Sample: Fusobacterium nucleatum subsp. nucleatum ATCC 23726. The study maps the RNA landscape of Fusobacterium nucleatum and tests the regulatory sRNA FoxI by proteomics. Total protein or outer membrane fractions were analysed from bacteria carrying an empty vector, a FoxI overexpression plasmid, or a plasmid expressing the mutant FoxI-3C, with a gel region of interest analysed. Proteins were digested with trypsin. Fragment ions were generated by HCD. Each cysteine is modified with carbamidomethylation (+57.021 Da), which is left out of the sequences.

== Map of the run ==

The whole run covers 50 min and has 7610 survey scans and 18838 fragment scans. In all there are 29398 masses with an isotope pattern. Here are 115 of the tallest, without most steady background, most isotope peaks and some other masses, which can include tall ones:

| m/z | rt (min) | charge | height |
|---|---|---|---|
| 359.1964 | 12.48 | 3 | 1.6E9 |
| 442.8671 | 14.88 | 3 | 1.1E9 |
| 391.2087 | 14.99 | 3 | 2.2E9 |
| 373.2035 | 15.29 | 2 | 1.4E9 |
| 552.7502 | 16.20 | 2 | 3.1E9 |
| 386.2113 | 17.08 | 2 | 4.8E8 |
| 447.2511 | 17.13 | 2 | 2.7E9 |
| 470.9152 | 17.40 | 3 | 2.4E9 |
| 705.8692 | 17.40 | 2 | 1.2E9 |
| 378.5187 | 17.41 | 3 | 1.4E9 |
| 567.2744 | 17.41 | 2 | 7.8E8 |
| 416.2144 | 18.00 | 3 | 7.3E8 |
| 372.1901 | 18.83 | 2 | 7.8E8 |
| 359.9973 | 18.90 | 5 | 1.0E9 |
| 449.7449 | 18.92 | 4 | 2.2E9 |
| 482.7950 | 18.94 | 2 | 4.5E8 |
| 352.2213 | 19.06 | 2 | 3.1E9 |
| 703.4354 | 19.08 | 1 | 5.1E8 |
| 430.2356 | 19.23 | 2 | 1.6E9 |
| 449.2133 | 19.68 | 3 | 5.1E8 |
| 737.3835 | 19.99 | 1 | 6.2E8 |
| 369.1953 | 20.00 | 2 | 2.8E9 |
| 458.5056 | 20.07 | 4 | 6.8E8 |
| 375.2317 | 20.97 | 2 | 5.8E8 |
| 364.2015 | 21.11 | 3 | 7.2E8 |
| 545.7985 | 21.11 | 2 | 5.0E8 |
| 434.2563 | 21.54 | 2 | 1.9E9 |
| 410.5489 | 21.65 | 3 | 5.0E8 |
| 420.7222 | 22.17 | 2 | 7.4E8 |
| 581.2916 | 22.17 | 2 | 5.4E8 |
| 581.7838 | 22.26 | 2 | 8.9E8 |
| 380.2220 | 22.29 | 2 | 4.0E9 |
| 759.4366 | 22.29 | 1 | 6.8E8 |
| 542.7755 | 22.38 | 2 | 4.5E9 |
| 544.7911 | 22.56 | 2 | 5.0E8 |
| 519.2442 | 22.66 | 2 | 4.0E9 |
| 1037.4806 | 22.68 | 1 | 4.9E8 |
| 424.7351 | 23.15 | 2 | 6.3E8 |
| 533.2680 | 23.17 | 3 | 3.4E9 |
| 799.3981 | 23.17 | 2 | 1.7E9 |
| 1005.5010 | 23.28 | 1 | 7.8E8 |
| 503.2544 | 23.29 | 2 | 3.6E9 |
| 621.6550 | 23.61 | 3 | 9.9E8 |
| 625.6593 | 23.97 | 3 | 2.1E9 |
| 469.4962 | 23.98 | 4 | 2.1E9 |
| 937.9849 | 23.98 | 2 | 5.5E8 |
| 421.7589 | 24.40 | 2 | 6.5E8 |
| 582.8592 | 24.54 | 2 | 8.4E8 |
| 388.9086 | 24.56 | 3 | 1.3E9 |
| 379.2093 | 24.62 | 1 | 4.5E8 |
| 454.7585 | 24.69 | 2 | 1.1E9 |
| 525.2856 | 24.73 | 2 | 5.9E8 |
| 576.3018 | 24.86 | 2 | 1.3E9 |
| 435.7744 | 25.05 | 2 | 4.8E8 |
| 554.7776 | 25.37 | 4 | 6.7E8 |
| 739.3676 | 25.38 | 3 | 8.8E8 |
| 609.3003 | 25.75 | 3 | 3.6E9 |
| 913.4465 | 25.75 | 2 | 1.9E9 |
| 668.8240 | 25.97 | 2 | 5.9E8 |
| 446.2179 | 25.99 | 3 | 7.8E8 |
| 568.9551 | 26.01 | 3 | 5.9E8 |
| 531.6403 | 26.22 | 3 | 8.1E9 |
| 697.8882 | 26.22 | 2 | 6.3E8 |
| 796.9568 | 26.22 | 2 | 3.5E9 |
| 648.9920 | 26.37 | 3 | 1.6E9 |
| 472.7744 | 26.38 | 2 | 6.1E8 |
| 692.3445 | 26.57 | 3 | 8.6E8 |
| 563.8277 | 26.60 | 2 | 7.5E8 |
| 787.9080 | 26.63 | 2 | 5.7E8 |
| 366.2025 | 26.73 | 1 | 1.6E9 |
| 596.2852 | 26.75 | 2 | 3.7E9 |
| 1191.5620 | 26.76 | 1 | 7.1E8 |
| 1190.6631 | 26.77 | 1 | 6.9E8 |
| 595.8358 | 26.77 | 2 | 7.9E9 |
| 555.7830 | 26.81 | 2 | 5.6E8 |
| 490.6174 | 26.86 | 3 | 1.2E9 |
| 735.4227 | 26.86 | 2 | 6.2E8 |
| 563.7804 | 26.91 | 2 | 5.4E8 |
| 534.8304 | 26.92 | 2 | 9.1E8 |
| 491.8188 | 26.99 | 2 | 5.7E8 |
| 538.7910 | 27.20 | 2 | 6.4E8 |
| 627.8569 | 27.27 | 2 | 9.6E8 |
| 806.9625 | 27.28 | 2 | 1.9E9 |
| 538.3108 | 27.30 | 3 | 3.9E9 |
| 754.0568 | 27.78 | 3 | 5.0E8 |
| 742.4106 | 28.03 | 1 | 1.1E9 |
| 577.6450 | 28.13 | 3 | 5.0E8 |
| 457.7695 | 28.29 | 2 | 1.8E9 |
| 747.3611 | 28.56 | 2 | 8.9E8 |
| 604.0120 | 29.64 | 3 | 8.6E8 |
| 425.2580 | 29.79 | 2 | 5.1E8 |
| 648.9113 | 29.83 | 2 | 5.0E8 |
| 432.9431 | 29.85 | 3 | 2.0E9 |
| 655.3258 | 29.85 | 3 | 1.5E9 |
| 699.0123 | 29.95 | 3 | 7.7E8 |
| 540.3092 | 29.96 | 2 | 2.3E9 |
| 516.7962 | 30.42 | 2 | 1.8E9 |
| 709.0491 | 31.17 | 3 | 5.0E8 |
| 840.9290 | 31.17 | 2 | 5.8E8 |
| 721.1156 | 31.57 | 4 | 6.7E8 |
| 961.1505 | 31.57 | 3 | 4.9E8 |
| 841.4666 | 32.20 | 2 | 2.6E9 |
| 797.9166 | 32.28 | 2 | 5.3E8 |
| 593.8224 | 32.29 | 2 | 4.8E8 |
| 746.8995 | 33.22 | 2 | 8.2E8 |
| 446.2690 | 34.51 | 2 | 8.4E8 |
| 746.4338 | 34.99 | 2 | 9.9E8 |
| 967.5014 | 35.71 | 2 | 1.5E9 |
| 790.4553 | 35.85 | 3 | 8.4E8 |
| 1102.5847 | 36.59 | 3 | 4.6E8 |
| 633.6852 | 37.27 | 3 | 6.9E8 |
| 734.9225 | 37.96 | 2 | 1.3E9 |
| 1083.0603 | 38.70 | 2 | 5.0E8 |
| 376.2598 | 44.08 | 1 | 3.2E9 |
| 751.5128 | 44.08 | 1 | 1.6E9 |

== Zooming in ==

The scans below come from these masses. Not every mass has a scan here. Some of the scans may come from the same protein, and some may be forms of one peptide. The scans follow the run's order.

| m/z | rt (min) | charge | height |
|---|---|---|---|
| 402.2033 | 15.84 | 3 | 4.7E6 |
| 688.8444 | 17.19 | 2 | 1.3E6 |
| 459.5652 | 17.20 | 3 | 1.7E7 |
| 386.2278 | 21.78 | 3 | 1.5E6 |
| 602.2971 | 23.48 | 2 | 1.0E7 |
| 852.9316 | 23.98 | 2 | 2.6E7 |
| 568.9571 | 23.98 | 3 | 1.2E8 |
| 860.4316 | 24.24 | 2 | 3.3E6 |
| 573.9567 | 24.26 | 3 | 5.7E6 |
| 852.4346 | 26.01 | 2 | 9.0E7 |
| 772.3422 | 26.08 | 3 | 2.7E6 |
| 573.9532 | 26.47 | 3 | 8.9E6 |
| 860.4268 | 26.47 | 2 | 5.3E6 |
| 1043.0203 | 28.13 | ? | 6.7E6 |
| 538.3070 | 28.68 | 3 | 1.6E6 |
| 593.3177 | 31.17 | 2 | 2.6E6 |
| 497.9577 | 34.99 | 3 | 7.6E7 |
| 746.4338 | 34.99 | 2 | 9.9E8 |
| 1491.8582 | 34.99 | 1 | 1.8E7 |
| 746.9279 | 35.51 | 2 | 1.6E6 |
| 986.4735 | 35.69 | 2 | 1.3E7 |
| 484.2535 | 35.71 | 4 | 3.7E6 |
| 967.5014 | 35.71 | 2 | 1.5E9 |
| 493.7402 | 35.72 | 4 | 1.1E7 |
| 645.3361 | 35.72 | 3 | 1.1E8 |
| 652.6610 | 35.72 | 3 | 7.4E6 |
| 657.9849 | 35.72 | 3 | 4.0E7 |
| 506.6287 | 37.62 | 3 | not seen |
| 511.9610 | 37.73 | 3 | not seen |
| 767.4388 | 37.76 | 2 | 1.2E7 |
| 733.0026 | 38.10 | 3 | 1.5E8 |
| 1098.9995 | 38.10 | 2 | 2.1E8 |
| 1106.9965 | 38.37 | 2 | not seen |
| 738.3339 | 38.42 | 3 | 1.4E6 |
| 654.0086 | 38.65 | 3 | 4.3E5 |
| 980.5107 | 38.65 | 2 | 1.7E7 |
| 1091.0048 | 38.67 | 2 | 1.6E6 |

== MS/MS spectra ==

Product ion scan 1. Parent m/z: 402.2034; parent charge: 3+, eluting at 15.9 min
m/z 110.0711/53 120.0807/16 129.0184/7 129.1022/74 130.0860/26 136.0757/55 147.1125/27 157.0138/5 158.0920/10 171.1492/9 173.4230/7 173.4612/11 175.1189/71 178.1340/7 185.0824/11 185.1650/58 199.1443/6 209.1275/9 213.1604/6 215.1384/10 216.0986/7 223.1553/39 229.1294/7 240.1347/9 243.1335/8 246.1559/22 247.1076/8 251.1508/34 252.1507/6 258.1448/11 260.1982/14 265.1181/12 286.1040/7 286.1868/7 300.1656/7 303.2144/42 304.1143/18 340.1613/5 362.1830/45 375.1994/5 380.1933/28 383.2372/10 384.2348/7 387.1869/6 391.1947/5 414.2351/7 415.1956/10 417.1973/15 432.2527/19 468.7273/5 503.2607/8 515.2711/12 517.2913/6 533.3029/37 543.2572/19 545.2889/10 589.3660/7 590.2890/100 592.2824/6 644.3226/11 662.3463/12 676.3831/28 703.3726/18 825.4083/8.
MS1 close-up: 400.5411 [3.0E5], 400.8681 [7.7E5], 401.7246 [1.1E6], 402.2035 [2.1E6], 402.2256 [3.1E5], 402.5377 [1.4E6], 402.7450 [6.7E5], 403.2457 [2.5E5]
Explained peaks:
y1: 175.12
y2: 303.21
y3: 432.25
y4: 533.30
y5: 662.35
y6: 825.41
b2: 251.15
b3: 380.19
b4: 543.26
y1-NH3: 158.09
y2-NH3: 286.19
y7-H2O++: 468.73
b3-H2O: 362.18
a2: 223.16
internal IE-CO: 215.14
internal EK-H2O: 240.13
internal IE: 243.13
internal EK: 258.14
Imm-H: 110.07
Imm-Y: 136.08
Proposed sequence: HIEYETEKR, 99%
Protein: Elongation factor Tu (tuf, Q8R603)

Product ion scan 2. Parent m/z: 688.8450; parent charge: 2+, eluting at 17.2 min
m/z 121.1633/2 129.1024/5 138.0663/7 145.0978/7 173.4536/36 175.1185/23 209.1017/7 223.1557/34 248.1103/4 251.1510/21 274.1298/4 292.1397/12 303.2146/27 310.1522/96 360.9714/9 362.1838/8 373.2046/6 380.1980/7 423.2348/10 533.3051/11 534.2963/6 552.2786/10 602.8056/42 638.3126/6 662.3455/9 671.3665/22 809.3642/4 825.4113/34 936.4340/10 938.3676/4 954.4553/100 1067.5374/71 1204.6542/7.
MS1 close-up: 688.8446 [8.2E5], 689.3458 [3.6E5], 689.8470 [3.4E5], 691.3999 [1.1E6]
Compared with scan 1, the neutral mass is about 172.09 Da heavier. The peaks in common include scan 1's y1, y2, y4, y5 and y6. Moved by the same mass: scan 1's b2 to 423.23 (b4 here), b3 to 552.28 (b5 here).
Explained peaks:
y1: 175.12
y2: 303.21
y4: 533.31
y5: 662.35
y6: 825.41
y7: 954.46
y8: 1067.54
y9++: 602.81
b3: 310.15
b4: 423.23
b5: 552.28
y7-H2O: 936.43
b3-H2O: 292.14
a2: 145.10
internal AH: 209.10
internal HI-CO: 223.16
internal HI: 251.15
Proposed sequence: TAHIEYETEKR, 99%
Protein: Elongation factor Tu (tuf, Q8R603)

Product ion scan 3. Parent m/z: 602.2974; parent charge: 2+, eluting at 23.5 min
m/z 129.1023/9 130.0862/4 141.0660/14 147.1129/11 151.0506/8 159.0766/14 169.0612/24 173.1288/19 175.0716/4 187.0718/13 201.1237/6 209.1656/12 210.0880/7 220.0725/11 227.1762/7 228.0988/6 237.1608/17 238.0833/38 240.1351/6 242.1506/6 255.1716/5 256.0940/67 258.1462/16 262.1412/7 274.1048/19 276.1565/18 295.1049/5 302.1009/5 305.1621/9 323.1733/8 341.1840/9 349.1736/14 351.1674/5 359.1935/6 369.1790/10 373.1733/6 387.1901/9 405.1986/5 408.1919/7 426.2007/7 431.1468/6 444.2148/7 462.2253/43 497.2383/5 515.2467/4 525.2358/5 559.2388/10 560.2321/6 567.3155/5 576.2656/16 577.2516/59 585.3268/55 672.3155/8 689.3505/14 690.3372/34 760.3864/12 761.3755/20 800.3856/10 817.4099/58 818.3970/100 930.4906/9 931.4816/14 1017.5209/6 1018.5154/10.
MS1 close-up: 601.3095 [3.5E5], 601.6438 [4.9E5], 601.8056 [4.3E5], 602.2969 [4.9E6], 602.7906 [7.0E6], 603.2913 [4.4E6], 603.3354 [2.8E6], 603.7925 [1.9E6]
Explained peaks:
y1: 147.11
y2: 276.16
y3: 405.20
y4: 462.23
y5: 576.27
y6: 689.35
y7: 760.39
y8: 817.41
y9: 930.49
y10: 1017.52
b2: 187.07
b3: 274.10
b4: 387.19
b5: 444.21
b6: 515.25
y1-H2O: 129.10
y1-NH3: 130.09
y2-H2O: 258.15
y5-NH3: 559.24
y6-NH3: 672.32
y8-NH3: 800.39
b2-H2O: 169.06
b3-H2O: 256.09
b4-H2O: 369.18
b5-H2O: 426.20
b6-H2O: 497.24
a2: 159.08
a4: 359.19
internal SL-CO: 173.13
internal SS: 175.07
internal SL: 201.12
internal LGA: 242.15
Proposed sequence: (ac)-GSSLGALNGEEK, 80%
Protein: Elongation factor Tu (tuf, Q8R603), if the peptide is right

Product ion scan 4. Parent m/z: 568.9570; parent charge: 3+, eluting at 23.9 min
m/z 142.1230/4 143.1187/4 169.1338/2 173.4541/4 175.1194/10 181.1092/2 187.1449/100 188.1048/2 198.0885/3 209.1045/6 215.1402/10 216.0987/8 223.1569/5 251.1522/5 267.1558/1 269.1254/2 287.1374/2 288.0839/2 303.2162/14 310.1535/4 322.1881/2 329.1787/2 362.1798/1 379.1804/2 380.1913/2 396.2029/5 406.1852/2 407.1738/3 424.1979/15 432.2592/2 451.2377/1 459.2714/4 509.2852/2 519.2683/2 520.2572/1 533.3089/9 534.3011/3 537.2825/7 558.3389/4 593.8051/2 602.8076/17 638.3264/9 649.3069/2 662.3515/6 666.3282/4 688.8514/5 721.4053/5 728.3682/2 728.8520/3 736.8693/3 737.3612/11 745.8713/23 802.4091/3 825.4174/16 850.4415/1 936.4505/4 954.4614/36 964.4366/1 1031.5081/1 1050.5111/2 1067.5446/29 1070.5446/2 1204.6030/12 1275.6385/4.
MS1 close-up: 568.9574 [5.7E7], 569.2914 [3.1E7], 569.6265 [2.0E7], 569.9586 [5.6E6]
Relative to scan 2, the neutral mass is about 328.17 Da heavier. Recurring here: scan 2's y1, y2, y4, y5, y6, y7, y8 and y9++. Shifted by that mass: scan 2's b3 to 638.33 (b6 here).
Explained peaks:
y1: 175.12
y2: 303.22
y3: 432.26
y4: 533.31
y4++: 267.16
y5: 662.35
y6: 825.42
y7: 954.46
y8: 1067.54
y9: 1204.60
y9++: 602.81
y10: 1275.64
y11++: 688.85
y12++: 745.87
y13++: 802.41
b2: 215.14
b3: 329.18
b6: 638.33
y7-H2O: 936.45
y8-NH3: 1050.51
y9-H2O++: 593.81
y12-H2O++: 736.87
y12-NH3++: 737.36
a2: 187.14
internal AH-CO: 181.11
internal NT-CO: 188.10
internal NT-H2O: 198.09
internal AH: 209.10
internal NT: 216.10
internal HI-CO: 223.16
internal HI: 251.15
internal NTA-H2O: 269.13
internal NTA: 287.14
internal TAH: 310.15
internal AHI: 322.19
internal NTAH: 424.20
Proposed sequence: TINTAHIEYETEKR, 99%
Protein: Elongation factor Tu (tuf, Q8R603)

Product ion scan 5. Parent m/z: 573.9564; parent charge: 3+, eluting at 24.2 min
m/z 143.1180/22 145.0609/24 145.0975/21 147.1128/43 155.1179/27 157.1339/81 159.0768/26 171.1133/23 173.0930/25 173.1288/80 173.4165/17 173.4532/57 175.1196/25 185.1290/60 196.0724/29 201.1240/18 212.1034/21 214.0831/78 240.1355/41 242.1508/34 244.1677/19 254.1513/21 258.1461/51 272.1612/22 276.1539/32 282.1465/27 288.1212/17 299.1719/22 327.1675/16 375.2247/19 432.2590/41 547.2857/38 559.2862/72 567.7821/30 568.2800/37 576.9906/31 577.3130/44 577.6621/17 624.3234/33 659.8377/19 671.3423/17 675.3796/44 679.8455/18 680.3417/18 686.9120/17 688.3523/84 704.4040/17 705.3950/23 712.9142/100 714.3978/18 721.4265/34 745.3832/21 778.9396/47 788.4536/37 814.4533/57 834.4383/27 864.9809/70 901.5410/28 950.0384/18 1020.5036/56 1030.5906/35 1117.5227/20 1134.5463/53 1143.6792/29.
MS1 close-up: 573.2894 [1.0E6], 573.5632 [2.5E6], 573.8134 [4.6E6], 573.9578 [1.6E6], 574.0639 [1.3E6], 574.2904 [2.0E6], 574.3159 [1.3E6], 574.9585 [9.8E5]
Explained peaks:
y1: 147.11
y2: 276.15
y3: 375.22
y5: 705.40
y6: 834.44
y8: 1020.50
y9: 1134.55
y9++: 567.78
y10++: 624.32
y11++: 659.84
y12++: 688.35
b2: 145.06
y2-H2O: 258.15
y4-H2O: 559.29
y9-NH3: 1117.52
b3-H2O: 214.08
b4-H2O: 327.17
p-NH3+++: 568.28
internal LGA: 242.15
internal ALN: 299.17
Proposed sequence: GSSLGALNGEEKW(ox)VEK, 75%
Protein: Elongation factor Tu (tuf, Q8R603), if the peptide is right

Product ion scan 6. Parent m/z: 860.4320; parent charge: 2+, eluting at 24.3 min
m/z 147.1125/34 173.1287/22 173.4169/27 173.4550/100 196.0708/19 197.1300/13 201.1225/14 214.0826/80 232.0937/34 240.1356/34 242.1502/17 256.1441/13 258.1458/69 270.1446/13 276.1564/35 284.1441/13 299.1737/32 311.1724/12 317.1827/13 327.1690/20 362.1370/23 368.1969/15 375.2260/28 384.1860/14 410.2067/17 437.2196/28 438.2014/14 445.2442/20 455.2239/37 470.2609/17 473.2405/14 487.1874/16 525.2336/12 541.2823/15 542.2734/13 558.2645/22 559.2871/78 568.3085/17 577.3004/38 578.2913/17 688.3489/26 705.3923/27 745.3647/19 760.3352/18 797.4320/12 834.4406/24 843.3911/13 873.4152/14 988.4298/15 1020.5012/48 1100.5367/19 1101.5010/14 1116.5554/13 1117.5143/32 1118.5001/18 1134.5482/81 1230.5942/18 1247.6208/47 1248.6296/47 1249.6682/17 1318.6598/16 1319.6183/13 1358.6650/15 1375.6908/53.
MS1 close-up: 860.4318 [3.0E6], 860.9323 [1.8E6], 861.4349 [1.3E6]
Explained peaks:
y1: 147.11
y2: 276.16
y3: 375.23
y4: 577.30
y5: 705.39
y6: 834.44
y8: 1020.50
y9: 1134.55
y10: 1247.62
y11: 1318.66
y12: 1375.69
y12++: 688.35
b3: 232.09
b6: 473.24
y2-H2O: 258.15
y4-H2O: 559.29
y9-NH3: 1117.51
y10-NH3: 1230.59
y12-NH3: 1358.67
b3-H2O: 214.08
b4-H2O: 327.17
b5-H2O: 384.19
b6-H2O: 455.22
b7-H2O: 568.31
a6: 445.24
internal SL-CO: 173.13
internal SL: 201.12
internal LGA: 242.15
internal ALN: 299.17
y10 isotope: 1248.63
Proposed sequence: GSSLGALNGEEKW(ox)VEK, 90%
Protein: Elongation factor Tu (tuf, Q8R603)

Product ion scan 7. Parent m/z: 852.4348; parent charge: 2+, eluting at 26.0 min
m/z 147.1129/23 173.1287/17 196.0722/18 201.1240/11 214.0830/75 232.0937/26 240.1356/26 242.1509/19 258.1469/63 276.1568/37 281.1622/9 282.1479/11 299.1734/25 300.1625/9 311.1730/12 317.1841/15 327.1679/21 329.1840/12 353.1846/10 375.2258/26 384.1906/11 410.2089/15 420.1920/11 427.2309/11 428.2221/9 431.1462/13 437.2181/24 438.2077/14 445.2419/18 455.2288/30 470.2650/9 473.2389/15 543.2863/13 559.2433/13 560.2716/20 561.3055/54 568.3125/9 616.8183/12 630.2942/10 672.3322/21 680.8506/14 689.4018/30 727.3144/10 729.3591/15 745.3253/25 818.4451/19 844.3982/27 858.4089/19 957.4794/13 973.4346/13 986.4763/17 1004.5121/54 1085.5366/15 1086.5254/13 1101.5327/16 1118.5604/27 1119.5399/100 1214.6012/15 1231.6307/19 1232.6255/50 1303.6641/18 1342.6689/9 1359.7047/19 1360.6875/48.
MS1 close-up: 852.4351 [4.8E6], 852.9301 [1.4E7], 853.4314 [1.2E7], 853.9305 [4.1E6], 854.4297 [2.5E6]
Compared with scan 6, this peptide measures about 15.99 Da lighter. The peaks in common include scan 6's b3, b6, y1, y2 and y3. Moved by the same mass: that scan's y4 to 561.31, y5 to 689.40, y6 to 818.45, y8 to 1004.51, y9 to 1118.56.
Explained peaks:
y1: 147.11
y2: 276.16
y3: 375.23
y4: 561.31
y5: 689.40
y6: 818.45
y8: 1004.51
y9: 1118.56
y10: 1231.63
y12: 1359.70
b3: 232.09
b6: 473.24
y2-H2O: 258.15
y9-NH3: 1101.53
y10-NH3: 1214.60
y12-NH3: 1342.67
b3-H2O: 214.08
b4-H2O: 327.17
b5-H2O: 384.19
b6-H2O: 455.23
b7-H2O: 568.31
a6: 445.24
internal SL-CO: 173.13
internal SL: 201.12
internal LGA: 242.15
internal ALN: 299.17
internal SLGA: 329.18
Proposed sequence: GSSLGALNGEEKWVEK, 99%
Protein: Elongation factor Tu (tuf, Q8R603)

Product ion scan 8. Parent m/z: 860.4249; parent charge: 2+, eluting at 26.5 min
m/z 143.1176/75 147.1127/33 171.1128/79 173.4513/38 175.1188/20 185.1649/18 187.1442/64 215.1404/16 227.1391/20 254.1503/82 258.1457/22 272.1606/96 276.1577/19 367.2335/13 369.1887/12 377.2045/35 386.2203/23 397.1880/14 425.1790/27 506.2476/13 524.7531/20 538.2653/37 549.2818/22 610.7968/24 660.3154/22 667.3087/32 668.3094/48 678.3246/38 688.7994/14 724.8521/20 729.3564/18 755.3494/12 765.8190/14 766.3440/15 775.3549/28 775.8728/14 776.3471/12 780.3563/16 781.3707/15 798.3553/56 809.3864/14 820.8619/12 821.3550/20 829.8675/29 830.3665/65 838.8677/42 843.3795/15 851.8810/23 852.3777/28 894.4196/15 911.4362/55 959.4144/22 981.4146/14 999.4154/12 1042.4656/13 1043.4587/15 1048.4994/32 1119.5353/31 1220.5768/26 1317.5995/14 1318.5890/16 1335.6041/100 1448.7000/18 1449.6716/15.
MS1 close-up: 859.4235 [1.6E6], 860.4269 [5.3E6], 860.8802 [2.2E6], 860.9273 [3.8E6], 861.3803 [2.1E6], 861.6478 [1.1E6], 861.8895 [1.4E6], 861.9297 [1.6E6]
Explained peaks:
y1: 147.11
y2: 276.16
y3: 377.20
y4: 506.25
y6: 798.36
y7: 911.44
y8: 1048.50
y8++: 524.75
y9: 1119.54
y10: 1220.58
y10++: 610.80
y11: 1335.60
y11++: 668.31
y12: 1448.70
y12++: 724.85
b2: 171.11
b3: 272.16
y2-H2O: 258.15
y7-NH3: 894.42
y11-H2O: 1317.60
y11-NH3: 1318.59
b3-H2O: 254.15
b4-H2O: 367.23
a2: 143.12
internal IT-CO: 187.14
internal IT: 215.14
internal N(deam)TAH: 425.18
Proposed sequence: GITIN(deam)TAHIEYETEK, 99%
Protein: Elongation factor Tu (tuf, Q8R603)

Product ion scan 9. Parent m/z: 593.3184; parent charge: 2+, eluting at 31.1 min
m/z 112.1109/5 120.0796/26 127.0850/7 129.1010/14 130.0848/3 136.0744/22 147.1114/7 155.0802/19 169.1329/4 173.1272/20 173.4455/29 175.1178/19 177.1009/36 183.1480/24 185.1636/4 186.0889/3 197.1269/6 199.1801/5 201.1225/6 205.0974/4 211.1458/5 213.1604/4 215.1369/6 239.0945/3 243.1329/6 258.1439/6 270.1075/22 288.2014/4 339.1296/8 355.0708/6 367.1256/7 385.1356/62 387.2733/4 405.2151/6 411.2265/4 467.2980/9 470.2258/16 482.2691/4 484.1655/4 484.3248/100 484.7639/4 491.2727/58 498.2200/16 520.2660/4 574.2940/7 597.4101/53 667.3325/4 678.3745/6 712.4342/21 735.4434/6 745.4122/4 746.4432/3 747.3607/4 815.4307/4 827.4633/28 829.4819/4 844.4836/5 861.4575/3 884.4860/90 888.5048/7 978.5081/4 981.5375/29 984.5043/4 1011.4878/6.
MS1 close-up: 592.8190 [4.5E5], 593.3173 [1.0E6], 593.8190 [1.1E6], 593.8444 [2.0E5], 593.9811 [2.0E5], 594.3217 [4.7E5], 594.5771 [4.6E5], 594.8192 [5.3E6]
Explained peaks:
y1: 175.12
y2: 288.20
y3: 387.27
y4: 484.32
y5: 597.41
y6: 712.43
y7: 827.46
y8: 884.49
y9: 981.54
y9++: 491.27
b2: 205.10
y4-NH3: 467.30
y9-H2O++: 482.27
a2: 177.10
internal PG: 155.08
internal PV-CO: 169.13
internal IP-CO: 183.15
internal VI-CO: 185.16
internal PV: 197.13
internal IP: 211.15
internal VI: 213.16
internal PGD: 270.11
internal PGDD: 385.14
internal PGDDI: 498.22
Imm-F: 120.08
Proposed sequence: GFPGDDIPVIR, 99%
Protein: Elongation factor Tu (tuf, Q8R603)

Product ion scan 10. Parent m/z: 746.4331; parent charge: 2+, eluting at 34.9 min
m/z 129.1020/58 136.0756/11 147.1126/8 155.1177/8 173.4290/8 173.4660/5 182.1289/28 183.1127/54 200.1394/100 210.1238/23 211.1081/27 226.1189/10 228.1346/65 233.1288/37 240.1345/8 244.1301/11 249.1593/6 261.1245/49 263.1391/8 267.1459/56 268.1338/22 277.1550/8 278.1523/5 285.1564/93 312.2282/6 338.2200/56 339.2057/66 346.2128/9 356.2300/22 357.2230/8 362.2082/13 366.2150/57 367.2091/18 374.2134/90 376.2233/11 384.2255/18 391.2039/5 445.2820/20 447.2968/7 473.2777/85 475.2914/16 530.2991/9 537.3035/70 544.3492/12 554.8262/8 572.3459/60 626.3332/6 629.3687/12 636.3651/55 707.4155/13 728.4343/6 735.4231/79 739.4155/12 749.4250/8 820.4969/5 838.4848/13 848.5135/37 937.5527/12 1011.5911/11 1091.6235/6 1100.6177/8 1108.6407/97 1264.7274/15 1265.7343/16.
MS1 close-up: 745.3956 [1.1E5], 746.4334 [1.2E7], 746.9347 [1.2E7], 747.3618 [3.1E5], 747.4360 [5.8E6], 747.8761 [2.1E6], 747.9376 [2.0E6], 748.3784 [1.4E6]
Explained peaks:
y1: 147.11
y4: 537.30
y5: 636.37
y7: 848.51
y8: 1011.59
y9: 1108.64
y9++: 554.83
y11: 1264.73
b2: 228.13
b3: 285.16
b4: 384.23
y1-H2O: 129.10
y2-NH3: 244.13
y3-H2O: 356.23
y9-NH3: 1091.62
b2-H2O: 210.12
b2-NH3: 211.11
b3-H2O: 267.15
b3-NH3: 268.13
b4-H2O: 366.22
b6-H2O: 626.33
b7-H2O: 739.42
b8-H2O: 838.48
b9-H2O: 937.55
b10-H2O: 1100.62
a2: 200.14
internal PY-CO: 233.13
internal YI-CO: 249.16
internal PY: 261.12
internal VY: 263.14
internal YI: 277.16
internal IVV: 312.23
internal VVY: 362.21
internal YIV: 376.22
internal VPYI: 473.28
internal YIVV: 475.29
internal PYIVV: 572.35
Imm-Y: 136.08
y11 isotope: 1265.73
Proposed sequence: QVGVPYIVVYLNK, 99%
Protein: Elongation factor Tu (tuf, Q8R603)

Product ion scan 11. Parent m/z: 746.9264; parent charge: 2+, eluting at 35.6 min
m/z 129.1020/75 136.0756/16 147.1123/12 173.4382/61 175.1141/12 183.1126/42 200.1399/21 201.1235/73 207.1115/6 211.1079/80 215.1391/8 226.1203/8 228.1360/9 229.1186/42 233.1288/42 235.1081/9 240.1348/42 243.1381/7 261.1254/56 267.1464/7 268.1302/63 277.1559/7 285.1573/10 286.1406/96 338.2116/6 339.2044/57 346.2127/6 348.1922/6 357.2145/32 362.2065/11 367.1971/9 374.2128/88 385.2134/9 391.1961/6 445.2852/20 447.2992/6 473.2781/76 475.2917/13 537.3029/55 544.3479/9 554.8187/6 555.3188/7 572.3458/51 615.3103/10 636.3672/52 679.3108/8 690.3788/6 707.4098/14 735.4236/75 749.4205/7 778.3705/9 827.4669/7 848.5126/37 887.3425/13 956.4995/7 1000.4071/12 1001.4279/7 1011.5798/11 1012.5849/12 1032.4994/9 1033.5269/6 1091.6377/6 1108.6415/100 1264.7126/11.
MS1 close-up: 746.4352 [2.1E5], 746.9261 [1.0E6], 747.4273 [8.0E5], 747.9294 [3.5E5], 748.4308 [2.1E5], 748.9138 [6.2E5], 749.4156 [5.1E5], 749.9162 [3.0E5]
Relative to scan 10, this peptide measures about 0.99 Da heavier. Shared peaks include that scan's y1, y4, y5, y7, y8, y9, y9++ and y11. Shifted by that mass: that scan's b2 to 229.12, b3 to 286.14, b4 to 385.21.
Explained peaks:
y1: 147.11
y4: 537.30
y5: 636.37
y7: 848.51
y8: 1011.58
y9: 1108.64
y9++: 554.82
y11: 1264.71
b2: 229.12
b3: 286.14
b4: 385.21
y1-H2O: 129.10
y3-NH3: 357.21
b2-H2O: 211.11
b3-H2O: 268.13
b4-H2O: 367.20
a2: 201.12
internal YI: 277.16
internal VVY: 362.21
internal YLN: 391.20
internal VPYI: 473.28
internal YIVV: 475.29
internal PYIVV: 572.35
Imm-Y: 136.08
y9++ isotope: 555.32
y8 isotope: 1012.58
Proposed sequence: Q(deam)VGVPYIVVYLNK, 99%
Protein: Elongation factor Tu (tuf, Q8R603)

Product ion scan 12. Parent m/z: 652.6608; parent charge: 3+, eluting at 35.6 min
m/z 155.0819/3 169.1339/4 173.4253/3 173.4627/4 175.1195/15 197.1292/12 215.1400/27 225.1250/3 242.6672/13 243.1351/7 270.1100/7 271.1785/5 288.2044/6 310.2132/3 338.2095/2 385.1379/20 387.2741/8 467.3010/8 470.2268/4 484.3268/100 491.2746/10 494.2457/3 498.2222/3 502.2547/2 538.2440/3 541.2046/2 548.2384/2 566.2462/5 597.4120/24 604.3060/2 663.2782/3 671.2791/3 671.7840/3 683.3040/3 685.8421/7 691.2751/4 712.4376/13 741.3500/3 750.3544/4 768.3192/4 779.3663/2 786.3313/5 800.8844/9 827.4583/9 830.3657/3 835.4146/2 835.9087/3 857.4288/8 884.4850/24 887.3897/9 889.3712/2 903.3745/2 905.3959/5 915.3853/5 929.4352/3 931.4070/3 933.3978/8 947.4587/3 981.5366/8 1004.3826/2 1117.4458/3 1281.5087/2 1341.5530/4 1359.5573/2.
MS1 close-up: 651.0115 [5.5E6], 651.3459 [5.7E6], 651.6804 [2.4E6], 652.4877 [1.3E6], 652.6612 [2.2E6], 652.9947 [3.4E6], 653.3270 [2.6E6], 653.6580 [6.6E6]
Explained peaks: none
Proposed sequence: no reliable match

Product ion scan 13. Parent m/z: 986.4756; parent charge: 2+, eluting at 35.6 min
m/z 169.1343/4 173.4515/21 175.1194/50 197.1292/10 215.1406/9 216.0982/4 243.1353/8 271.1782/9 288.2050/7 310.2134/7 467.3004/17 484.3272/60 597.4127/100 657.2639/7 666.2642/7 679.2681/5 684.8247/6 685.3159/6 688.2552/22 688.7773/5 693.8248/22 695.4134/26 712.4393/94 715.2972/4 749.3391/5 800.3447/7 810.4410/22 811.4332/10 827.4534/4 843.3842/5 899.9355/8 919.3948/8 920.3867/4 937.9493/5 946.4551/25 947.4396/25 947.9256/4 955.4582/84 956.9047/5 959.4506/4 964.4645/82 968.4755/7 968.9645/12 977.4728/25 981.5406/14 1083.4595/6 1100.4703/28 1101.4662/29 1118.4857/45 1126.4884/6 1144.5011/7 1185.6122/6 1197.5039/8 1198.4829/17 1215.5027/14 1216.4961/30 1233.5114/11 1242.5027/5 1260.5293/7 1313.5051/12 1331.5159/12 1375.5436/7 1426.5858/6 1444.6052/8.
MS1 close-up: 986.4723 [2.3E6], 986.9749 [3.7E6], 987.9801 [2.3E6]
Compared with scan 9, this peptide measures about 786.31 Da heavier. Shared peaks include that scan's y1, y2, y4, y5, y6 and y9.
Explained peaks:
y1: 175.12
y2: 288.21
y4: 484.33
y5: 597.41
y6: 712.44
y9: 981.54
b2: 243.14
b12: 1375.54
y2-NH3: 271.18
y4-NH3: 467.30
y6-NH3: 695.41
y7-NH3: 810.44
y13-H2O++: 749.34
b11-H2O: 1242.50
a2: 215.14
p-H2O++: 977.47
internal PV-CO: 169.13
internal PV: 197.13
internal IPV: 310.21
Proposed sequence: ELLTEYGFPGDDIPVIR plus a calcium ion in place of two protons (+37.947 Da), site not determined, 90%
Protein: Elongation factor Tu (tuf, Q8R603)

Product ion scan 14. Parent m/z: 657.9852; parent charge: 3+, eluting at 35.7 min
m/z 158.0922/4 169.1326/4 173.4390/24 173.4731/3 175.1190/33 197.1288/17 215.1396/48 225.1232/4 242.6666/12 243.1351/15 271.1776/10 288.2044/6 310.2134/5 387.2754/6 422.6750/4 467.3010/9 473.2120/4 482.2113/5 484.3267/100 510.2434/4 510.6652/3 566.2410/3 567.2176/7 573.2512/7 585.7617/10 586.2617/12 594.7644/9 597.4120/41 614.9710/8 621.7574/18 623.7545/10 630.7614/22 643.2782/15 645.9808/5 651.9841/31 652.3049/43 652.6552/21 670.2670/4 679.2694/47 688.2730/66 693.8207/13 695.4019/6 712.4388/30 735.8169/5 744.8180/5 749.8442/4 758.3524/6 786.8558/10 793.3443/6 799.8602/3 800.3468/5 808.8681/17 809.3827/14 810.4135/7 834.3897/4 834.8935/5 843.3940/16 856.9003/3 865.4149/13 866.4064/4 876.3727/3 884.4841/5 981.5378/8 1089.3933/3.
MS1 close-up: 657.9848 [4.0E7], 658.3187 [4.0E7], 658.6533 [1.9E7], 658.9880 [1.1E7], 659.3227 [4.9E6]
Same neutral mass as scan 13, at another charge and at about the same time. Recurring here: that scan's b2, y1, y2, y4, y5, y6 and y9.
Explained peaks:
y1: 175.12
y2: 288.20
y3: 387.28
y4: 484.33
y4++: 242.67
y5: 597.41
y6: 712.44
y8: 884.48
y9: 981.54
y13++: 758.35
y14++: 808.87
y15++: 865.41
y16+++: 614.97
b2: 243.14
y1-NH3: 158.09
y2-NH3: 271.18
y4-NH3: 467.30
y14-H2O++: 799.86
y15-NH3++: 856.90
b2-H2O: 225.12
a2: 215.14
p-H2O+++: 651.98
p-NH3+++: 652.30
internal PV-CO: 169.13
internal PV: 197.13
internal IPV: 310.21
Proposed sequence: ELLTEYGFPGDDIPVIR with a calcium ion in place of two protons (+37.947 Da) (unlocalised), 90%
Protein: Elongation factor Tu (tuf, Q8R603)

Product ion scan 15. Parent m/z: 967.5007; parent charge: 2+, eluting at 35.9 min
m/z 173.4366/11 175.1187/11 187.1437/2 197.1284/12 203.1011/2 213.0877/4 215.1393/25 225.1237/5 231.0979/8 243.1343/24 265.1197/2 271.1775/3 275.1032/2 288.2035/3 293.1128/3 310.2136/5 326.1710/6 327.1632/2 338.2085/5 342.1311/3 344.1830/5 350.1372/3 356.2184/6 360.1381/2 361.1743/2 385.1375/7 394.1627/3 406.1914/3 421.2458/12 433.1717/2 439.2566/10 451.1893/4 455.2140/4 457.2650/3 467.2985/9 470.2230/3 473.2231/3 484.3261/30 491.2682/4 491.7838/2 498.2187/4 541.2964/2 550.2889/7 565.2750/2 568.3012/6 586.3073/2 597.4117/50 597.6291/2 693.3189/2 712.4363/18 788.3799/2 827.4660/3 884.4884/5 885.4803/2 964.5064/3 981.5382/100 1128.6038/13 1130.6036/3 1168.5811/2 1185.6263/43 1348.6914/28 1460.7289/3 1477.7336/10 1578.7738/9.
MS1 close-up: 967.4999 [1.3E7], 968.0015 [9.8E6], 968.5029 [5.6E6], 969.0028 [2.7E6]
Compared with scan 14, this peptide measures about 37.95 Da lighter. Shared peaks include scan 14's b2, y1, y2, y4, y5, y6, y8 and y9.
Explained peaks:
y1: 175.12
y2: 288.20
y4: 484.33
y5: 597.41
y6: 712.44
y7: 827.47
y8: 884.49
y9: 981.54
y9++: 491.27
y10: 1128.60
y11: 1185.63
y12: 1348.69
y13: 1477.73
y14: 1578.77
b2: 243.13
b3: 356.22
b4: 457.27
b5: 586.31
y2-NH3: 271.18
y4-NH3: 467.30
y9-NH3: 964.51
y13-NH3: 1460.73
b2-H2O: 225.12
b3-H2O: 338.21
b4-H2O: 439.26
b5-H2O: 568.30
b7-H2O: 788.38
a2: 215.14
internal PV: 197.13
internal TE-CO: 203.10
internal TE-H2O: 213.09
internal TE: 231.10
internal EY-CO: 265.12
internal EY-H2O: 275.10
internal EY: 293.11
internal IPV: 310.21
internal DIP: 326.17
internal LTE: 344.18
internal EYG: 350.14
internal PGDD: 385.14
internal TEY: 394.16
internal PGDDI: 498.22
Proposed sequence: ELLTEYGFPGDDIPVIR, 99%
Protein: Elongation factor Tu (tuf, Q8R603)

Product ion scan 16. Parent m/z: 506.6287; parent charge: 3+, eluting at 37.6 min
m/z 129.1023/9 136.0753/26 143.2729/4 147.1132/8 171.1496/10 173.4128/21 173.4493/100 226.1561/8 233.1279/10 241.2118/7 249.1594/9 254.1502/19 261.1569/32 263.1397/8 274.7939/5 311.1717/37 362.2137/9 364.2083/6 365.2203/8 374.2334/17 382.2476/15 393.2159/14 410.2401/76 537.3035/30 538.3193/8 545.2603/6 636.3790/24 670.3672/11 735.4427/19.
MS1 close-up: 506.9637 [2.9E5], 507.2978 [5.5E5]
Against scan 10, this peptide measures about 26.01 Da heavier. Shared peaks include scan 10's y1, y4 and y5. Moved by the same mass: scan 10's b2 to 254.15, b3 to 311.17, b4 to 410.24.
Explained peaks:
y1: 147.11
y2: 261.16
y4: 537.30
y5: 636.38
y6: 735.44
b2: 254.15
b3: 311.17
b4: 410.24
y1-H2O: 129.10
b4-NH3: 393.22
a2: 226.16
a4: 382.25
internal VY: 263.14
Imm-Y: 136.08
Proposed sequence: (+26)-QVGVPYIVVYLNK, 90%
Protein: Elongation factor Tu (tuf, Q8R603)

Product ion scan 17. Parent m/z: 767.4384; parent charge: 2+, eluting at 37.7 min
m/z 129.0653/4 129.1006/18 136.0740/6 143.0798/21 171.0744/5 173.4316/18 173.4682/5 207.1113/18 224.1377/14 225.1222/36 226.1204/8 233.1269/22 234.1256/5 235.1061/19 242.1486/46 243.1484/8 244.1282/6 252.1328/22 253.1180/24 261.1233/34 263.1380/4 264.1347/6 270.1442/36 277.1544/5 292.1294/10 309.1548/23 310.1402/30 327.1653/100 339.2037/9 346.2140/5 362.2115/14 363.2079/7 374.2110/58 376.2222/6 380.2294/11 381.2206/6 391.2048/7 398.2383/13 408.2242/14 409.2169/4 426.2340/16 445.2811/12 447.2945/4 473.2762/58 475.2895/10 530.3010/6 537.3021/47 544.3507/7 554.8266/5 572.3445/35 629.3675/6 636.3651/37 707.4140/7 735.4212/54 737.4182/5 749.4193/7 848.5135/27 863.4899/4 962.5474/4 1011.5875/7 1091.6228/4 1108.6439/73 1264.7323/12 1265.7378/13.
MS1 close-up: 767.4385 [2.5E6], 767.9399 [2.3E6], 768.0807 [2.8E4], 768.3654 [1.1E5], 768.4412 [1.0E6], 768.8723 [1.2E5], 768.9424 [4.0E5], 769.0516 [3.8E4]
Explained peaks:
y4: 537.30
y5: 636.37
y7: 848.51
y8: 1011.59
y9: 1108.64
y9++: 554.83
y11: 1264.73
b1: 171.07
b2: 270.14
b3: 327.17
b4: 426.23
y1-H2O: 129.10
y2-NH3: 244.13
y9-NH3: 1091.62
b2-H2O: 252.13
b2-NH3: 253.12
b3-H2O: 309.15
b3-NH3: 310.14
b4-H2O: 408.22
a1: 143.08
a2: 242.15
a4: 398.24
internal PY-CO: 233.13
internal PY: 261.12
internal VY: 263.14
internal YI: 277.15
internal YIV: 376.22
internal VPYI: 473.28
internal YIVV: 475.29
internal PYIVV: 572.34
Imm-Y: 136.07
y11 isotope: 1265.74
Proposed sequence: (ac)-QVGVPYIVVYLNK, 30%
Protein: Elongation factor Tu (tuf, Q8R603), if the peptide is right

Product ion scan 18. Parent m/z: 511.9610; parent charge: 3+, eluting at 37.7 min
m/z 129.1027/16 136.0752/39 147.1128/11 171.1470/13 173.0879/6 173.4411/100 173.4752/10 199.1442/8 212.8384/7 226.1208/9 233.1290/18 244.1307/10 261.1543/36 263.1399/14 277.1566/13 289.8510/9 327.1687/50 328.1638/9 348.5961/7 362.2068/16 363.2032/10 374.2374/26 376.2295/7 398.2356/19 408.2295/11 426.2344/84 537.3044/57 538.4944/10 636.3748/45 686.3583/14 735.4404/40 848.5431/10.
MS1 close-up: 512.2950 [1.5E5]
Against scan 10, the neutral mass is about 42.01 Da heavier. Shared peaks include scan 10's y1, y4 and y5. Moved by the same mass: that scan's b3 to 327.17, b4 to 426.23.
Explained peaks:
y1: 147.11
y2: 261.15
y3: 374.24
y4: 537.30
y5: 636.37
y6: 735.44
b3: 327.17
b4: 426.23
b6: 686.36
y1-H2O: 129.10
y2-NH3: 244.13
b4-H2O: 408.23
internal VV: 199.14
internal VY: 263.14
internal YI: 277.16
internal VVY: 362.21
Imm-Y: 136.08
Proposed sequence: (ac)-QVGVPYIVVYLNK, 90%
Protein: Elongation factor Tu (tuf, Q8R603)

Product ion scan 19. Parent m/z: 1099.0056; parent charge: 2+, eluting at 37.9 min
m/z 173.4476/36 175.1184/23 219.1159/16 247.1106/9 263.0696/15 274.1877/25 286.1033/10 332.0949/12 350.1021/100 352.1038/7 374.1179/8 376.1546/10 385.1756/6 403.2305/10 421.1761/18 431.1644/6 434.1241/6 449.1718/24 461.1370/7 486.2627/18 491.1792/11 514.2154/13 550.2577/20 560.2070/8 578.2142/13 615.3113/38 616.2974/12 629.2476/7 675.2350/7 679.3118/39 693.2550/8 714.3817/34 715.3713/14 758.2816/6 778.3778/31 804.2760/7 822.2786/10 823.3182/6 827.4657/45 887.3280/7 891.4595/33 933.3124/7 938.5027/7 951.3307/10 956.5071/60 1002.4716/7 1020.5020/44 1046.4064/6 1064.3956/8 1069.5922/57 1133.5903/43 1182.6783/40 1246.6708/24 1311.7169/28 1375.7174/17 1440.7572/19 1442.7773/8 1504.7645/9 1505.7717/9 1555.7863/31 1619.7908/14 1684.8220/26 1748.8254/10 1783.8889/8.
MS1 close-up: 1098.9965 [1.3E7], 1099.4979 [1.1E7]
Explained peaks:
y1: 175.12
y2: 274.19
y3: 403.23
y4: 550.26
y5: 679.31
y6: 778.38
y7: 891.46
y8: 1020.50
y9: 1133.59
y10: 1246.67
y11: 1375.72
y12: 1504.76
y13: 1619.79
y14: 1748.83
b3: 350.10
b4: 449.17
b5: 578.21
b7: 822.28
b8: 951.33
b9: 1064.40
y5-CH4SO: 615.31
y6-CH4SO: 714.38
y7-CH4SO: 827.47
y8-CH4SO: 956.51
y9-CH4SO: 1069.59
y10-CH4SO: 1182.68
y11-CH4SO: 1311.72
y12-CH4SO: 1440.76
y13-CH4SO: 1555.79
y14-CH4SO: 1684.82
y15-CH4SO: 1783.89
b3-CH4SO: 286.10
b3-H2O: 332.09
b4-H2O: 431.16
b5-CH4SO: 514.22
b5-H2O: 560.21
b6-H2O: 675.24
b7-CH4SO: 758.28
b7-H2O: 804.28
b8-CH4SO: 887.33
b8-H2O: 933.31
b9-H2O: 1046.41
a4: 421.18
internal M(ox)V-CO: 219.12
internal M(ox)V: 247.11
internal DM(ox): 263.07
internal EDE: 374.12
internal M(ox)VE: 376.15
internal DM(ox)VE: 491.18
y12 isotope: 1505.77
Proposed sequence: SDM(ox)VEDEELLELVEM(ox)EVR, 90%
Protein: Elongation factor Tu (tuf, Q8R603)

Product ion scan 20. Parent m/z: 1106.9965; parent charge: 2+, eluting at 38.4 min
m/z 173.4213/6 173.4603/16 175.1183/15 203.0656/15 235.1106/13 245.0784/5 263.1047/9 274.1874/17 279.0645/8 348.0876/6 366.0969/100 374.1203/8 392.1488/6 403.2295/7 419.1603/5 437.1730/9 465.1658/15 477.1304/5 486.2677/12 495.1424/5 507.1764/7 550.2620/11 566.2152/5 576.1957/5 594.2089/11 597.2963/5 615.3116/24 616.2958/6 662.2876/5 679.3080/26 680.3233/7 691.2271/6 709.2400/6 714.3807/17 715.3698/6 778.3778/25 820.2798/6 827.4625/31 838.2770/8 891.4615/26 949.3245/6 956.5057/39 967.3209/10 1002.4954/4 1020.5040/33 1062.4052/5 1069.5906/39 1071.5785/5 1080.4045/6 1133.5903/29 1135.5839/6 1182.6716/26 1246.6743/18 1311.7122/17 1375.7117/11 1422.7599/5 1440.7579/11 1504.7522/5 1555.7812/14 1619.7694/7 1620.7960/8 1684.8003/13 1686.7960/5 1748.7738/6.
Relative to scan 19, the neutral mass is about 15.98 Da heavier. Recurring here: that scan's y6, y7, y8, y9, y10, y11, y12 and y13. Moved by the same mass: that scan's b4 to 465.17, b5 to 594.21, b7 to 838.28, b8 to 967.32.
Explained peaks:
y1: 175.12
y2: 274.19
y3: 403.23
y4: 550.26
y5: 679.31
y6: 778.38
y7: 891.46
y8: 1020.50
y9: 1133.59
y10: 1246.67
y11: 1375.71
y12: 1504.75
y13: 1619.77
b2: 203.07
b3: 366.10
b4: 465.17
b5: 594.21
b6: 709.24
b7: 838.28
b8: 967.32
b9: 1080.40
y4-CH4SO: 486.27
y5-CH4SO: 615.31
y5-NH3: 662.29
y6-CH4SO: 714.38
y7-CH4SO: 827.46
y8-CH4SO: 956.51
y8-H2O: 1002.50
y9-CH4SO: 1069.59
y10-CH4SO: 1182.67
y11-CH4SO: 1311.71
y12-CH4SO: 1440.76
y13-CH4SO: 1555.78
b3-H2O: 348.09
b5-H2O: 576.20
b6-H2O: 691.23
b9-H2O: 1062.41
a4: 437.17
a5: 566.22
internal M(diox)V-CO: 235.11
internal ED: 245.08
internal M(diox)V: 263.10
internal DM(diox): 279.06
internal EDE: 374.12
internal M(diox)VE: 392.15
internal DM(diox)VE: 507.18
Proposed sequence: SDM(diox)VEDEELLELVEM(ox)EVR, 90%
Protein: Elongation factor Tu (tuf, Q8R603)

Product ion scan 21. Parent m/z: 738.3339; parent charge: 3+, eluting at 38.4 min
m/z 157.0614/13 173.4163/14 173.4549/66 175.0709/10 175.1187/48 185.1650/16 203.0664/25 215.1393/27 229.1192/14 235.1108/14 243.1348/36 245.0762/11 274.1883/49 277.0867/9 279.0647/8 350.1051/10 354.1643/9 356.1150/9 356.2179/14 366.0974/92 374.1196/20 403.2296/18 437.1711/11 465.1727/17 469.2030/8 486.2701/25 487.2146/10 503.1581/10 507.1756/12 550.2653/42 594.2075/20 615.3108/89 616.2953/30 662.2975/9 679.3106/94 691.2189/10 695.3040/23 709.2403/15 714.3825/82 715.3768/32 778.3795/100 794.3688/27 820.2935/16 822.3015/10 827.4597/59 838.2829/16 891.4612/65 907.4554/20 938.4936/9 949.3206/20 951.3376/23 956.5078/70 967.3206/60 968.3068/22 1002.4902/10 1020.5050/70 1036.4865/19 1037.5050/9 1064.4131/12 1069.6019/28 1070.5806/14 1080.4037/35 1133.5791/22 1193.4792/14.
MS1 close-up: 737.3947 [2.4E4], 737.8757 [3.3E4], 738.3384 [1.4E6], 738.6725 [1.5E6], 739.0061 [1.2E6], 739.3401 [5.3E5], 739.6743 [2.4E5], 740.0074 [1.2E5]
The same neutral mass as scan 20, in a different charge state and at about the same time. The peaks in common include scan 20's y2, y3, y4, y5, y6, y7, y8 and y9.
Explained peaks:
y1: 175.12
y2: 274.19
y3: 403.23
y4: 550.27
y5: 679.31
y6: 778.38
y7: 891.46
y8: 1020.51
y9: 1133.58
b2: 203.07
b3: 366.10
b4: 465.17
b5: 594.21
b6: 709.24
b7: 838.28
b8: 967.32
b9: 1080.40
b10: 1193.48
y4-CH4SO: 486.27
y5-CH4SO: 615.31
y6-CH4SO: 714.38
y7-CH4SO: 827.46
y8-CH4SO: 956.51
y8-H2O: 1002.49
b6-H2O: 691.22
b8-H2O: 949.32
a2: 175.07
a4: 437.17
internal EL-CO: 215.14
internal VE: 229.12
internal EL: 243.13
internal ED: 245.08
internal EM(ox): 277.09
internal DM(diox): 279.06
internal ELL: 356.22
internal EDE: 374.12
internal DM(diox)VE: 507.18
Proposed sequence: SDM(diox)VEDEELLELVEM(ox)EVR, 90%
Protein: Elongation factor Tu (tuf, Q8R603)

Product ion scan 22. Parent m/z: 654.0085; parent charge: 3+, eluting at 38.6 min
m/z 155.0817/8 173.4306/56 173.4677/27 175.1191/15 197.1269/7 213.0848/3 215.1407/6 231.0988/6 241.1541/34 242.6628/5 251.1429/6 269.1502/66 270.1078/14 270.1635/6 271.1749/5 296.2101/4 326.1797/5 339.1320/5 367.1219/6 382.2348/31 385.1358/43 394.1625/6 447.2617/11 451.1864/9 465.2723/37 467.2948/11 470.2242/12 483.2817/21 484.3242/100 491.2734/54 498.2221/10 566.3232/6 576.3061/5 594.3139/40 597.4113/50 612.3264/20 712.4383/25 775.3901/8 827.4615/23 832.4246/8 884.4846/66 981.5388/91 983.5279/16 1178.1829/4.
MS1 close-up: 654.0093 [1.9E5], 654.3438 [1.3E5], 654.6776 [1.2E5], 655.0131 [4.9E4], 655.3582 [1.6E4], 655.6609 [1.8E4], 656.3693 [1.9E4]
Compared with scan 15, this peptide measures about 26.02 Da heavier. The peaks in common include scan 15's y1, y4, y5, y6, y7, y8, y9 and y9++. Moved by the same mass: scan 15's b2 to 269.15, b3 to 382.23, b4 to 483.28, b5 to 612.33.
Explained peaks:
y1: 175.12
y4: 484.32
y4++: 242.66
y5: 597.41
y6: 712.44
y7: 827.46
y8: 884.48
y9: 981.54
y9++: 491.27
b2: 269.15
b3: 382.23
b4: 483.28
b5: 612.33
b6: 775.39
y2-NH3: 271.17
y4-NH3: 467.29
b2-H2O: 251.14
b4-H2O: 465.27
b5-H2O: 594.31
a2: 241.15
internal PG: 155.08
internal PV: 197.13
internal LT: 215.14
internal TE: 231.10
internal PGD: 270.11
internal PGDD: 385.14
internal TEY: 394.16
internal TEYG: 451.19
internal PGDDI: 498.22
Proposed sequence: (+26)-ELLTEYGFPGDDIPVIR, 90%
Protein: Elongation factor Tu (tuf, Q8R603)

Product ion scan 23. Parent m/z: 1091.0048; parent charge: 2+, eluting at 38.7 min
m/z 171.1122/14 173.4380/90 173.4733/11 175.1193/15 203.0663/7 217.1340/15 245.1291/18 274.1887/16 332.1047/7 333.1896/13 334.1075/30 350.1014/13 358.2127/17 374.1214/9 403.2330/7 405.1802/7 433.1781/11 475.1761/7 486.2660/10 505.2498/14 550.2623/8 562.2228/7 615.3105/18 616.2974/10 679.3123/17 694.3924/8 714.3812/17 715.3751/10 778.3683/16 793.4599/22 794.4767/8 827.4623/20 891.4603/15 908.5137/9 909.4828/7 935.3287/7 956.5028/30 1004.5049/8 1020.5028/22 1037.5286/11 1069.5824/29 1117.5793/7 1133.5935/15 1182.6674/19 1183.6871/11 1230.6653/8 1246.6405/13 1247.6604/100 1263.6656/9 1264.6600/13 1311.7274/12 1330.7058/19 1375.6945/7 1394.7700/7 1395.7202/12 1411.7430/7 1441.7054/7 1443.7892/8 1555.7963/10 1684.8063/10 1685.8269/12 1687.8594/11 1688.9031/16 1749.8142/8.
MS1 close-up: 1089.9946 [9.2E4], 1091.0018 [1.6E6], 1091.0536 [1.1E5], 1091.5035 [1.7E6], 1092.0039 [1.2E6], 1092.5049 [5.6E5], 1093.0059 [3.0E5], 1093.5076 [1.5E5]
Against scan 19, this peptide measures about 16.00 Da lighter. Recurring here: scan 19's y3, y4, y5, y6, y7, y8, y9 and y11. Moved by the same mass: scan 19's b3 to 334.11, b4 to 433.18, b5 to 562.22, b8 to 935.33.
Explained peaks:
y1: 175.12
y2: 274.19
y3: 403.23
y4: 550.26
y5: 679.31
y6: 778.37
y7: 891.46
y8: 1020.50
y9: 1133.59
y11: 1375.69
b2: 203.07
b3: 334.11
b4: 433.18
b5: 562.22
b8: 935.33
y4-CH4SO: 486.27
y5-CH4SO: 615.31
y6-CH4SO: 714.38
y7-CH4SO: 827.46
y8-CH4SO: 956.50
y10-CH4SO: 1182.67
y13-CH4SO: 1555.80
a4: 405.18
internal EDE: 374.12
Proposed sequence: SDMVEDEELLELVEM(ox)EVR, 99%
Protein: Elongation factor Tu (tuf, Q8R603)

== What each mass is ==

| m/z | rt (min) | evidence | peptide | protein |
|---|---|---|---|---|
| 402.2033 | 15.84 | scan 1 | HIEYETEKR | tuf |
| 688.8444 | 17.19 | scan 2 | TAHIEYETEKR | tuf |
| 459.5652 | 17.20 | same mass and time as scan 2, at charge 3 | TAHIEYETEKR | tuf |
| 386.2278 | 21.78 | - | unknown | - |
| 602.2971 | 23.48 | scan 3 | (ac)-GSSLGALNGEEK (uncertain) | tuf, if the peptide is right |
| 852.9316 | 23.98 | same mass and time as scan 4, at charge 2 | TINTAHIEYETEKR | tuf |
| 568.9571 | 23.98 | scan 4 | TINTAHIEYETEKR | tuf |
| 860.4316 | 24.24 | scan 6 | GSSLGALNGEEKW(ox)VEK | tuf |
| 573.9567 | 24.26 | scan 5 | GSSLGALNGEEKW(ox)VEK (uncertain) | tuf, if the peptide is right |
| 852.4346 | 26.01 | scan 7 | GSSLGALNGEEKWVEK | tuf |
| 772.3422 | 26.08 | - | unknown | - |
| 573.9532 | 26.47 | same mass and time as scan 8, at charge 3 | GITIN(deam)TAHIEYETEK | tuf |
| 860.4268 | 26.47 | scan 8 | GITIN(deam)TAHIEYETEK | tuf |
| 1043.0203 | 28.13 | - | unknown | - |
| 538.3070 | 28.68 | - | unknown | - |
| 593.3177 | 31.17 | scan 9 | GFPGDDIPVIR | tuf |
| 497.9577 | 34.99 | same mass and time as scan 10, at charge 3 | QVGVPYIVVYLNK | tuf |
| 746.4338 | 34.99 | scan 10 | QVGVPYIVVYLNK | tuf |
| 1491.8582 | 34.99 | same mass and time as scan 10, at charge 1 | QVGVPYIVVYLNK | tuf |
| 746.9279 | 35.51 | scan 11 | Q(deam)VGVPYIVVYLNK | tuf |
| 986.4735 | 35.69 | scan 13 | ELLTEYGFPGDDIPVIR and a calcium ion in place of two protons (+37.947 Da), position not fixed by the fragments | tuf |
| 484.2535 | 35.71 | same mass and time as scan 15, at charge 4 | ELLTEYGFPGDDIPVIR | tuf |
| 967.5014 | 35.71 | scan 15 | ELLTEYGFPGDDIPVIR | tuf |
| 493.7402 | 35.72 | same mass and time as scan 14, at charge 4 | ELLTEYGFPGDDIPVIR, carrying a calcium ion in place of two protons (+37.947 Da) at an undetermined site | tuf |
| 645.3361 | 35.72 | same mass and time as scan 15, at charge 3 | ELLTEYGFPGDDIPVIR | tuf |
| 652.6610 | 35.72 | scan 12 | unknown | - |
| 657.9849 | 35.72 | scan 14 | ELLTEYGFPGDDIPVIR with a calcium ion in place of two protons (+37.947 Da) (unlocalised) | tuf |
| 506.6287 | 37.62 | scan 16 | (+26)-QVGVPYIVVYLNK | tuf |
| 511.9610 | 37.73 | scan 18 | (ac)-QVGVPYIVVYLNK | tuf |
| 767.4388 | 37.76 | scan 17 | (ac)-QVGVPYIVVYLNK (only a guess) | tuf, if the peptide is right |
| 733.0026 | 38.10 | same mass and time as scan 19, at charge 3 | SDM(ox)VEDEELLELVEM(ox)EVR | tuf |
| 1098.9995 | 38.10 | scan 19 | SDM(ox)VEDEELLELVEM(ox)EVR | tuf |
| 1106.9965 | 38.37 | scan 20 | SDM(diox)VEDEELLELVEM(ox)EVR | tuf |
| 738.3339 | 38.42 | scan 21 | SDM(diox)VEDEELLELVEM(ox)EVR | tuf |
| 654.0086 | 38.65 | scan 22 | (+26)-ELLTEYGFPGDDIPVIR | tuf |
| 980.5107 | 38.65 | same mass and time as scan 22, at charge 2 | (+26)-ELLTEYGFPGDDIPVIR | tuf |
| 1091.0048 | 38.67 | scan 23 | SDMVEDEELLELVEM(ox)EVR | tuf |

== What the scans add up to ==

- Scans 1, 2, 4, 6, 7, 8, 9, 10, 11, 13, 14, 15, 16, 18, 19, 20, 21, 22 and 23: 9 peptides of Elongation factor Tu (tuf, Q8R603). These scans cover residues 60-75 and 125-188 of its 394 residues. Scans 3, 5 and 17 may belong here too.